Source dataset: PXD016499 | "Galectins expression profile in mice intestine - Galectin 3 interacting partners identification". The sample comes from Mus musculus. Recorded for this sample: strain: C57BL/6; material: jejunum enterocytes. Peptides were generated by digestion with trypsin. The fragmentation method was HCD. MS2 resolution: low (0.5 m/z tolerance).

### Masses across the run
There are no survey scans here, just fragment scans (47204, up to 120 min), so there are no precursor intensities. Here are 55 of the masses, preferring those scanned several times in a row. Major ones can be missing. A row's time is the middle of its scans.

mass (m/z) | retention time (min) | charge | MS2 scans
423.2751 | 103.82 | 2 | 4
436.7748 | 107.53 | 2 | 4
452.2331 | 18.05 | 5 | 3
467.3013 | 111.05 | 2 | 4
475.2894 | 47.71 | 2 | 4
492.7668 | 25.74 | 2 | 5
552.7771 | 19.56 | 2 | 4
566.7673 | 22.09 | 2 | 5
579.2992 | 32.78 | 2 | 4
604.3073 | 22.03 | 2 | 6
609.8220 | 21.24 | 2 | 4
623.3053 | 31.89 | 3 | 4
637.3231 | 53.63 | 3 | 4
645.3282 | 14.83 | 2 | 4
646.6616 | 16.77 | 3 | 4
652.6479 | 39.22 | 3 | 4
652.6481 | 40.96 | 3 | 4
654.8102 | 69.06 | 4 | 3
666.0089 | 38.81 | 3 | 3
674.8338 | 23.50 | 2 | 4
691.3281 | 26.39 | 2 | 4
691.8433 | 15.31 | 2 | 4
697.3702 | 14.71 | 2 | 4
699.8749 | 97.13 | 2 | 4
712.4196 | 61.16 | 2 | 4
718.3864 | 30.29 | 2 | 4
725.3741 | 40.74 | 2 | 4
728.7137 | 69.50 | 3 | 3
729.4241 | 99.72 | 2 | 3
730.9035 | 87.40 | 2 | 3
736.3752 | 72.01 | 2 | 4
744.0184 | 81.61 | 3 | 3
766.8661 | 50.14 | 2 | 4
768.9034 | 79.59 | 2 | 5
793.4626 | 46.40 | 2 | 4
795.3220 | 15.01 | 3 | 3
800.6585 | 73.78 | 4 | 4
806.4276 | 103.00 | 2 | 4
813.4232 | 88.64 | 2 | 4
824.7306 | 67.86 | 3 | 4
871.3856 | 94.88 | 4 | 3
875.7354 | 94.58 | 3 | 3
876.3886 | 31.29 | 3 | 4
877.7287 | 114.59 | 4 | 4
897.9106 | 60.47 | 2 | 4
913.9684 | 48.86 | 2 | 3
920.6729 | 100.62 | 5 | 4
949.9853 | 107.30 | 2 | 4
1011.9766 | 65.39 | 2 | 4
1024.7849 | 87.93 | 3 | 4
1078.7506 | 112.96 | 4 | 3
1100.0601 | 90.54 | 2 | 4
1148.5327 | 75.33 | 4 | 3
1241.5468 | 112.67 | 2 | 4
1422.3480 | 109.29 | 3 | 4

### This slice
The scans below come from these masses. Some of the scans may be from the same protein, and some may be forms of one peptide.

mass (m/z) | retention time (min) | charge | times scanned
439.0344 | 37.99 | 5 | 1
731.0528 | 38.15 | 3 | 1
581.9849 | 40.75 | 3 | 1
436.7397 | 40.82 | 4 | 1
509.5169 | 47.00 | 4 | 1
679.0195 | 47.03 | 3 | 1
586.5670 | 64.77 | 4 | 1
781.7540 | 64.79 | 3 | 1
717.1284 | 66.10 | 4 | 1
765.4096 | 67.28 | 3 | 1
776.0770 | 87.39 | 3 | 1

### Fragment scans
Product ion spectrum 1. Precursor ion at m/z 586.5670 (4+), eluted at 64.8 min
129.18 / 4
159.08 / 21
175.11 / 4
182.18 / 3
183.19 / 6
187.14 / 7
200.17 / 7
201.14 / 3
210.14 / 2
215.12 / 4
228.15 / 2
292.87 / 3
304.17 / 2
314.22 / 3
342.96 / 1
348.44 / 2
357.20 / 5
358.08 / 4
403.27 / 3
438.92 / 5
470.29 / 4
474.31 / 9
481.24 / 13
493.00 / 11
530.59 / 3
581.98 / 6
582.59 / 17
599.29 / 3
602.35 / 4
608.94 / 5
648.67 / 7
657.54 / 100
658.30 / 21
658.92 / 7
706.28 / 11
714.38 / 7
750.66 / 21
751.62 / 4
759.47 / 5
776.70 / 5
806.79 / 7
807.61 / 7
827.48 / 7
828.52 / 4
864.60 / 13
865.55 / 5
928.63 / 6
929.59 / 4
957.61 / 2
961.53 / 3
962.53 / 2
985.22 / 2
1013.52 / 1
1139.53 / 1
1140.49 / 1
Sequence: QVFLKDIWPTRDEIQAVER
ID confidence: secure, 99%
Other possibilities: none close
Fragment annotation:
imm W	159.08
y1	175.11
a2	200.17
b2-H2O	210.14
b2	228.15
y2	304.17
b3-H2O	357.20
y3	403.27
b4-H2O	470.29
y4	474.31
b5-NH3	599.29
y5	602.35
y10++	608.94
y11++	657.54
y17+++	706.28
b6-NH3	714.38
y12++ or b12++	750.66
y14++	864.60
y15++	928.63
y16++	985.22

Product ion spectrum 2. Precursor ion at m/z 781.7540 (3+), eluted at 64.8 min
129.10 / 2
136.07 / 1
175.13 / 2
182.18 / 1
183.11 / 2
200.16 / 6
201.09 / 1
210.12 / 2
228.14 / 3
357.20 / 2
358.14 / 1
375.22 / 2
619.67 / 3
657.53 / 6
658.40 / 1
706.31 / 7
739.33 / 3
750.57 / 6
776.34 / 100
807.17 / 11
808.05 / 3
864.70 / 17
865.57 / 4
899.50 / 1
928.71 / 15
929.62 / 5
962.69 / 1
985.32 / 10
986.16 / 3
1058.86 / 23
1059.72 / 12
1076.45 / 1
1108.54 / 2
The same neutral mass as scan 1, in a different charge state and at about the same time. The peaks in common include scan 1's b2, y1, y11++, y14++, y15++, y16++ and y17+++.
Sequence: QVFLKDIWPTRDEIQAVER
ID confidence: secure, 99%
Other possibilities: none close
Fragment annotation:
y1	175.13
a2	200.16
b2-H2O	210.12
b2	228.14
b3	375.22
y15+++	619.67
y11++	657.53
y17+++	706.31
y18+++	739.33
y13++	807.17
y14++	864.70
y15++	928.71
y16++	985.32
y17++	1058.86

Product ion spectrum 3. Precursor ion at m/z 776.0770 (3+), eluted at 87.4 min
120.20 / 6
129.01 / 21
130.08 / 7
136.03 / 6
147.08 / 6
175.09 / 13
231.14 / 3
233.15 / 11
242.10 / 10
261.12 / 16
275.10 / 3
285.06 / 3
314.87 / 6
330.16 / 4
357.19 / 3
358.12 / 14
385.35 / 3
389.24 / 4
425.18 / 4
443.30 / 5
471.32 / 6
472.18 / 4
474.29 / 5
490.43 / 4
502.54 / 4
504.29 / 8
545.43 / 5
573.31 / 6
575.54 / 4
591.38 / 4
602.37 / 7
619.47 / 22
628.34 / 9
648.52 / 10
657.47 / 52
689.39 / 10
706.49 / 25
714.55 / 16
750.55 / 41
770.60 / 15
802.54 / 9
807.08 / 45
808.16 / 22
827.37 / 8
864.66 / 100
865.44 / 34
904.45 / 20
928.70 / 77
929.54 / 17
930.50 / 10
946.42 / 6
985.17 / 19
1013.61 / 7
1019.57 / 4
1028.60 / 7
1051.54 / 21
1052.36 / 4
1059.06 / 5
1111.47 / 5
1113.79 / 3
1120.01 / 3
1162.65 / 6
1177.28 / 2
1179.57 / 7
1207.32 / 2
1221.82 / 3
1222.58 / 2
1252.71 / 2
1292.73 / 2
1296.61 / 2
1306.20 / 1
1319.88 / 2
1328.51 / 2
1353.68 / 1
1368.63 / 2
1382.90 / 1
Relative to scan 1, this peptide measures about 17.03 Da lighter. Recurring here: scan 1's y1, y4, y5, y11++, y14++, y15++ and y16++.
Sequence: [-17.0265]-QVFLKDIWPTRDEIQAVER
ID confidence: secure, 99%
Other possibilities: none close
Fragment annotation:
imm F	120.20
y1	175.09
a3	330.16
b3	358.12
b4	471.32
y4	474.29
y5	602.37
y15+++	619.47
y11-H2O++	648.52
y11++	657.47
b6	714.55
y12++	750.55
y13++	807.08
b7 or y7-NH3	827.37
y14++	864.66
y15++	928.70
y16++	985.17
b8	1013.61

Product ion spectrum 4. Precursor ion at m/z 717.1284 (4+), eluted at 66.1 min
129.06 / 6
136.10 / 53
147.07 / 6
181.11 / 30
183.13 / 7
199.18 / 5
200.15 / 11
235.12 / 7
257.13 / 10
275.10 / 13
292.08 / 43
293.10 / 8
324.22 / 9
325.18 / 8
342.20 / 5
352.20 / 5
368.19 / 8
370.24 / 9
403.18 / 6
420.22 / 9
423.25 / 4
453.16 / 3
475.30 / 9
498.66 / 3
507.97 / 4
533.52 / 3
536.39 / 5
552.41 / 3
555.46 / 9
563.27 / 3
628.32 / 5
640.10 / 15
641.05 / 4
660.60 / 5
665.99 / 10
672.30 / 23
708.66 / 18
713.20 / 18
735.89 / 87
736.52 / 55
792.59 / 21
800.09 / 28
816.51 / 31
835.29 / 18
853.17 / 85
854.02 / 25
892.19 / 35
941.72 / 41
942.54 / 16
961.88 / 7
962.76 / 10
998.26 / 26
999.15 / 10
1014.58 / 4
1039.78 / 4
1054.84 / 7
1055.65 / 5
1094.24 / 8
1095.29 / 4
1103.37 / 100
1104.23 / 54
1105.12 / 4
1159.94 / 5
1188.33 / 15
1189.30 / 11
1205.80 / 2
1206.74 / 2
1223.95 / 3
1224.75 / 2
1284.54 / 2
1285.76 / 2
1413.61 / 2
Sequence: YQQAGLPLIVLAGKEYGSGSSRDWAAK
ID confidence: secure, 99%
Other possibilities: none close
Fragment annotation:
y1-H2O	129.06
imm Y	136.10
y1	147.07
y2-H2O	200.15
b2-NH3	275.10
b2	292.08
b3-NH3	403.18
b3	420.22
y4	475.30
y19+++	665.99
y21+++	735.89
y23+++	792.59
y15++	800.09
y24+++	816.51
y16++	835.29
y17++	892.19
y18++	941.72
y19++	998.26
y20++	1054.84
y21-H2O++	1094.24
y21++	1103.37
y22++	1159.94
y23++	1188.33
y24++	1223.95
y12	1284.54
y13	1413.61

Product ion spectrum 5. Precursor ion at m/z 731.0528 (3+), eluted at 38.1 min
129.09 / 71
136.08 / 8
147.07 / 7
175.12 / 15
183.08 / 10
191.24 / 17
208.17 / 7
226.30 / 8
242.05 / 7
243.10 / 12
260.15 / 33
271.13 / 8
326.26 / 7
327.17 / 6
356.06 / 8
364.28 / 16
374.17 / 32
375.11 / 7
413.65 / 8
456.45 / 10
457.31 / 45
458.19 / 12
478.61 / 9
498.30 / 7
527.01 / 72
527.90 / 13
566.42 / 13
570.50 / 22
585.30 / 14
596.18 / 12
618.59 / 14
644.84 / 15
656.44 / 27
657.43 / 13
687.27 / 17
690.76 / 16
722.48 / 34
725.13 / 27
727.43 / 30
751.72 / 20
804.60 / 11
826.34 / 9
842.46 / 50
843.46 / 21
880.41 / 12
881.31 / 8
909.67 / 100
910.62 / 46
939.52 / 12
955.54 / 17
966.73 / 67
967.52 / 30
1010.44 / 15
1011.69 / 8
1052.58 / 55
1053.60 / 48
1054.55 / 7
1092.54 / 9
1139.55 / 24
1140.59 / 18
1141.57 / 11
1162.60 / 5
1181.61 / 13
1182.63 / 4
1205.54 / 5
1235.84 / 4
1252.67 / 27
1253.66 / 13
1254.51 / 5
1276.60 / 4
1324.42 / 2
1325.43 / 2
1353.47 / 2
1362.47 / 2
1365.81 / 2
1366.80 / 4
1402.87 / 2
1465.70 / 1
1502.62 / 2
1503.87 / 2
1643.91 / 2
Sequence: MKNPFAHLAEPLDAAQPGKR
ID confidence: secure, 99%
Other possibilities: none close
Fragment annotation:
y1	175.12
b2-H2O	242.05
b2-NH3	243.10
b2	260.15
y7++	364.28
b3	374.17
b3 isotope	375.11
b7++	413.65
y4	457.31
y4 isotope	458.19
y10++	527.01
b10++	570.50
y5	585.30
y18+++	644.84
y6	656.44
y6 isotope	657.43
precursor-H2O+++	725.13
y7	727.43
y14++	751.72
b7	826.34
y8	842.46
y8 isotope	843.46
y17++	909.67
b8	939.52
y9	955.54
y18++	966.73
b9	1010.44
y10	1052.58
b10	1139.55
b10 isotope	1140.59
y11	1181.61
y11 isotope	1182.63
y12	1252.67
y12 isotope	1253.66
y13	1365.81

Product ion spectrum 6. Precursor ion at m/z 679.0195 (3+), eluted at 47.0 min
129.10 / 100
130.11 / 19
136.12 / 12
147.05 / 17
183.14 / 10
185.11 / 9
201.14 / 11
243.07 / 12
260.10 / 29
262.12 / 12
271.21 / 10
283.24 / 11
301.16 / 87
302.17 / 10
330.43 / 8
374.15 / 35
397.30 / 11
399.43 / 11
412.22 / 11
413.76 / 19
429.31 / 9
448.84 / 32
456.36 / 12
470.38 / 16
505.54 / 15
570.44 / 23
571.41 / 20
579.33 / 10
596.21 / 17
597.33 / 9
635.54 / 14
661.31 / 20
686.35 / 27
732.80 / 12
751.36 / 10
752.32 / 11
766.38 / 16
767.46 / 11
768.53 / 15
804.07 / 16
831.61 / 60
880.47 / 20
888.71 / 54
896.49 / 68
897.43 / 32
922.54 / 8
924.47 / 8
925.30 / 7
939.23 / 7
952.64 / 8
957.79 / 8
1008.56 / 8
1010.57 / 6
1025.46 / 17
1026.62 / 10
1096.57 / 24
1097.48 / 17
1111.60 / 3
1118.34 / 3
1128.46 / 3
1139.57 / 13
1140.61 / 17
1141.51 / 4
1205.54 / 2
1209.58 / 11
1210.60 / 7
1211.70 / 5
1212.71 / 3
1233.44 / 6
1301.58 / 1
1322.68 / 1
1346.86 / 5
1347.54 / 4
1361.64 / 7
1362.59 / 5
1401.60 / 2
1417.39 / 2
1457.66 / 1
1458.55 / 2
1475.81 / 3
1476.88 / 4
Relative to scan 5, this peptide measures about 156.10 Da lighter. Recurring here: scan 5's b2, b3, b7++, b9, b10 and b10++. Moved by the same mass, divided by the ion's charge: scan 5's y4 to 301.16 (y3 here), y5 to 429.31 (y4 here), y8 to 686.35 (y7 here), y10 to 896.49 (y9 here), y10++ to 448.84 (y9++ here).
Sequence: MKNPFAHLAEPLDAAQPGK
ID confidence: secure, 99%
Other possibilities: none close
Fragment annotation:
y1-H2O	129.10
y1	147.05
b2-NH3	243.07
b2	260.10
y3-H2O	283.24
y3	301.16
b3	374.15
y4-NH3	412.22
b7++	413.76
y4	429.31
y9++	448.84
b8++	470.38
b10++	570.44
y18+++	635.54
a6	661.31
y7	686.35
b13++	732.80
b14++	768.53
b15++	804.07
y16++	831.61
y17++	888.71
y9	896.49
y9 isotope	897.43
b8-NH3	922.54
y18++	952.64
b9	1010.57
y10	1025.46
y10 isotope	1026.62
y11	1096.57
y11 isotope	1097.48
a10	1111.60
b10	1139.57
y12	1209.58
y12 isotope	1210.60
y13	1346.86

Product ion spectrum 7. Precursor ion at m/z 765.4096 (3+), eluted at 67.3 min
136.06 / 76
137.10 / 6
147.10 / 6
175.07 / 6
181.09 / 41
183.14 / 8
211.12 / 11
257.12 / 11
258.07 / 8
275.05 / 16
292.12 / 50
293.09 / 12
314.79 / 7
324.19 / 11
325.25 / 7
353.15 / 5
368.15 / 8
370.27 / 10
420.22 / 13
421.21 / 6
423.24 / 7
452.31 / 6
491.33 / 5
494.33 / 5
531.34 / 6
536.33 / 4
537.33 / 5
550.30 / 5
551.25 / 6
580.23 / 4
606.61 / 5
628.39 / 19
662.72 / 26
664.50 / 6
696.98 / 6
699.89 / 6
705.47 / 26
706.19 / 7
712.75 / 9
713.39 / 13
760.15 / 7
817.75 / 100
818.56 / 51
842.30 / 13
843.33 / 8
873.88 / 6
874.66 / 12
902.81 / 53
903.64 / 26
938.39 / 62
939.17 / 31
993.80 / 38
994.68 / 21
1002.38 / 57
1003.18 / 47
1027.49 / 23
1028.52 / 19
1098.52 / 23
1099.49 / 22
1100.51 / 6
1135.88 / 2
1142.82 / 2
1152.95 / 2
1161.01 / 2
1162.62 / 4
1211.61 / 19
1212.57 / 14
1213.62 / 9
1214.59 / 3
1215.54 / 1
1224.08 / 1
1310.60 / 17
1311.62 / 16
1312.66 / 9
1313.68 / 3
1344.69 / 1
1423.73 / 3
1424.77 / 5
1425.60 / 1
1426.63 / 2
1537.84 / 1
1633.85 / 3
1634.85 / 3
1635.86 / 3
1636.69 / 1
Against scan 4, the neutral mass is about 571.28 Da lighter. Shared peaks include that scan's b2 and b3. Moved by the same mass, divided by the ion's charge: scan 4's y12 to 713.39 (y7 here), y13 to 842.30 (y8 here), y19++ to 712.75 (y14++ here), y21++ to 817.75 (y16++ here), y22++ to 873.88 (y17++ here).
Sequence: YQQAGLPLIVLAGKEYGSGSSR
ID confidence: secure, 99%
Other possibilities: none close
Fragment annotation:
imm Y	136.06
y1	175.07
b2	292.12
b3	420.22
b4	491.33
y6	550.30
y14++	712.75
y7	713.39
y16++	817.75
y8	842.30
y8 isotope	843.33
y17++	873.88
y18++	902.81
y19++	938.39
y20++	1002.38
y10	1027.49
y10 isotope	1028.52
y11	1098.52
y12	1211.61
y12 isotope	1212.57
y13	1310.60
y13 isotope	1311.62
y14	1423.73
y16	1633.85
y16 isotope	1634.85

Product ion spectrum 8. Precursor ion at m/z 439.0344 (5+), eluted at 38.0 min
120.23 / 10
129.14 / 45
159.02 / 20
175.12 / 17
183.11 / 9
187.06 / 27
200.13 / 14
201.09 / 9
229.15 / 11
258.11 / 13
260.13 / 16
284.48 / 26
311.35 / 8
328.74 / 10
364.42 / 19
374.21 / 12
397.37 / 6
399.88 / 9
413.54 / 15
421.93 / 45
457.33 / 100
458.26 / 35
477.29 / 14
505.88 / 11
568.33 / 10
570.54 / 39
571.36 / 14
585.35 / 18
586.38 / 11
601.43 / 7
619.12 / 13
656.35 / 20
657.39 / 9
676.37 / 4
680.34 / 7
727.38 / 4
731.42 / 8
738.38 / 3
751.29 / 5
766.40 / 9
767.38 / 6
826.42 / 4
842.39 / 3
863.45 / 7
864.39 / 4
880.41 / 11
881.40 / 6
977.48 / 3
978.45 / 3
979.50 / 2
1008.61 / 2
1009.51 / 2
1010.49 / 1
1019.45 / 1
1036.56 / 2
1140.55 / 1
The same neutral mass as scan 5, at another charge and at about the same time. Shared peaks include that scan's b10++, y1, y4, y5, y6, y7, y7++ and y8.
Sequence: MKNPFAHLAEPLDAAQPGKR
ID confidence: secure, 99%
Other possibilities: none close
Fragment annotation:
imm F	120.23
y1	175.12
y4++	229.15
b2	260.13
y6++	328.74
y7++	364.42
b3	374.21
y8++	421.93
y4	457.33
y4 isotope	458.26
b9++	505.88
y5-NH3	568.33
b10++	570.54
y5	585.35
b11++	619.12
y6	656.35
y6 isotope	657.39
y7	727.38
b7	826.42
y8	842.39

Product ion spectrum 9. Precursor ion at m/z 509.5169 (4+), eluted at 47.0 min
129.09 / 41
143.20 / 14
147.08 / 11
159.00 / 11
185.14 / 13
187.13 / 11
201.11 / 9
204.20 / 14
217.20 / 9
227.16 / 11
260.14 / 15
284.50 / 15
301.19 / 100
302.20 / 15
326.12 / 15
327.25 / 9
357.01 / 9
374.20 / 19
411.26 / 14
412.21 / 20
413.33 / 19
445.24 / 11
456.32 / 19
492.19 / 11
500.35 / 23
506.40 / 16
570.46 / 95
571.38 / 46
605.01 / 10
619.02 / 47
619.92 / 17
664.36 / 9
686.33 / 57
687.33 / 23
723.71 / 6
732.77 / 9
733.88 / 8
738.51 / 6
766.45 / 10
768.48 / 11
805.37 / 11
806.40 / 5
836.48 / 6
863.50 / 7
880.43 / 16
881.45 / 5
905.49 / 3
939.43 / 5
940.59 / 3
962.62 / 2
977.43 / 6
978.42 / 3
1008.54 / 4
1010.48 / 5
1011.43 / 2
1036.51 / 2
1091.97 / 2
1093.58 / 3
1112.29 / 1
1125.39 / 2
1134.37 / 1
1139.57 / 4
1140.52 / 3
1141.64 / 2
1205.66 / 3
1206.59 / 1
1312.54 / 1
The same neutral mass as scan 6, in a different charge state and at about the same time. Recurring here: scan 6's b9, b10, b10++, b13++, b14++, y1, y3 and y7.
Sequence: MKNPFAHLAEPLDAAQPGK
ID confidence: secure, 99%
Other possibilities: none close
Fragment annotation:
y1-H2O	129.09
y1	147.08
y2-NH3	187.13
y2	204.20
b2	260.14
y3	301.19
b3	374.20
y4-H2O	411.26
y4-NH3	412.21
y5	500.35
b10++	570.46
y6	571.38
b11++	619.02
y7	686.33
y7 isotope	687.33
b13++	732.77
b14++	768.48
b8	939.43
b8 isotope	940.59
y10-NH3	1008.54
b9	1010.48
b9 isotope	1011.43
b10	1139.57
b10 isotope	1140.52

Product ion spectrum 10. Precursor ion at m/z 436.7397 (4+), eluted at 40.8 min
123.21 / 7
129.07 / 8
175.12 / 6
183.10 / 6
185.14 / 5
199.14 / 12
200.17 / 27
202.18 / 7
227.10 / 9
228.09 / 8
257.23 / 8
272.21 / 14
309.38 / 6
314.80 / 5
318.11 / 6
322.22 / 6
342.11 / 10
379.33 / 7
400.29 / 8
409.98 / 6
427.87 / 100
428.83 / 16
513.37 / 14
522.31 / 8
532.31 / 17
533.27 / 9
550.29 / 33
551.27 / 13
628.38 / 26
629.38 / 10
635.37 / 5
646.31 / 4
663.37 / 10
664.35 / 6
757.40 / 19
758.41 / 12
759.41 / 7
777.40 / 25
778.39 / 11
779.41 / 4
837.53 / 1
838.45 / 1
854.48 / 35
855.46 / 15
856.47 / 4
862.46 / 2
Sequence: ERYTINIPEDLKPR
ID confidence: secure, 99%
Other possibilities: none close
Fragment annotation:
y1	175.12
y4++	257.23
y2	272.21
y5++	314.80
y6++	379.33
y3	400.29
y7++	427.87
y4	513.37
a4	522.31
b4-H2O or y9-H2O++	532.31
b4	550.29
b4 isotope	551.27
y5	628.38
y5 isotope	629.38
a5	635.37
b5-NH3	646.31
b5	663.37
y6	757.40
y6 isotope	758.41
b6	777.40
b6 isotope	778.39
y7	854.48
y7 isotope	855.46

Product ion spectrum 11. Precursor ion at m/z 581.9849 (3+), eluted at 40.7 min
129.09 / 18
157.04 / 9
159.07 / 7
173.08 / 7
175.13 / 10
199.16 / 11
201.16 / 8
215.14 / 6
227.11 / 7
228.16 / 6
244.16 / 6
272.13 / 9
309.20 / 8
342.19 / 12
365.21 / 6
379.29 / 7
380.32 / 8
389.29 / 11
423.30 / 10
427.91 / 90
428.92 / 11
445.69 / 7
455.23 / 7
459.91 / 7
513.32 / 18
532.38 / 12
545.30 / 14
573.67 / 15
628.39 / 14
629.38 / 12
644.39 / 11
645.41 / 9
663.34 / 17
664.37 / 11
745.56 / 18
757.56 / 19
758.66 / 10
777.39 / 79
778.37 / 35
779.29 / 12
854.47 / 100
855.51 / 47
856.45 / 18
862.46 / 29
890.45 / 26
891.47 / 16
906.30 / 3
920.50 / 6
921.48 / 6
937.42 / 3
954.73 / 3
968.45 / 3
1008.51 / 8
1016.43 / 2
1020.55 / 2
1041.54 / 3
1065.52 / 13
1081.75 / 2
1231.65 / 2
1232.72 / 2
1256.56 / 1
Same neutral mass as scan 10, in a different charge state and at about the same time. Shared peaks include that scan's y1, y2, y4, y5, y6, y6++, y7 and y7++.
Sequence: ERYTINIPEDLKPR
ID confidence: secure, 99%
Other possibilities: none close
Fragment annotation:
y1-H2O	157.04
y1	175.13
y2	272.13
y6++	379.29
b6++	389.29
y7++	427.91
b7++	445.69
y4	513.32
y9-H2O++ or b4-H2O	532.38
y5	628.39
b5	663.34
y6	757.56
y6 isotope	758.66
b6	777.39
b6 isotope	778.37
y7	854.47
y7 isotope	855.51
b7	890.45
b7 isotope	891.47
y9	1081.75
b10	1231.65
b10 isotope	1232.72

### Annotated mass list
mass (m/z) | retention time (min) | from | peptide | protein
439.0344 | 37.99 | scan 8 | MKNPFAHLAEPLDAAQPGKR | Aco1
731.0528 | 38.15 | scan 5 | MKNPFAHLAEPLDAAQPGKR | Aco1
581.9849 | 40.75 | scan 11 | ERYTINIPEDLKPR | Aco1
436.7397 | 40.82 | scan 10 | ERYTINIPEDLKPR | Aco1
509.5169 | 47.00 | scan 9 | MKNPFAHLAEPLDAAQPGK | Aco1
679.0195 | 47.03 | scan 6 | MKNPFAHLAEPLDAAQPGK | Aco1
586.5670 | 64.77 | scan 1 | QVFLKDIWPTRDEIQAVER | Aco1
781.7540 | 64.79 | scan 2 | QVFLKDIWPTRDEIQAVER | Aco1
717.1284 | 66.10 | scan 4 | YQQAGLPLIVLAGKEYGSGSSRDWAAK | Aco1
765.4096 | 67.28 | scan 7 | YQQAGLPLIVLAGKEYGSGSSR | Aco1
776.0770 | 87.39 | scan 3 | [-17.0265]-QVFLKDIWPTRDEIQAVER | Aco1

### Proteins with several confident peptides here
- Scans 1, 2, 3, 4, 5, 6, 7, 8, 9, 10 and 11: 6 peptides of Cytoplasmic aconitate hydratase (Aco1, P28271). These scans cover residues 1-20, 583-601, 759-785 and 833-846 of its 889 residues.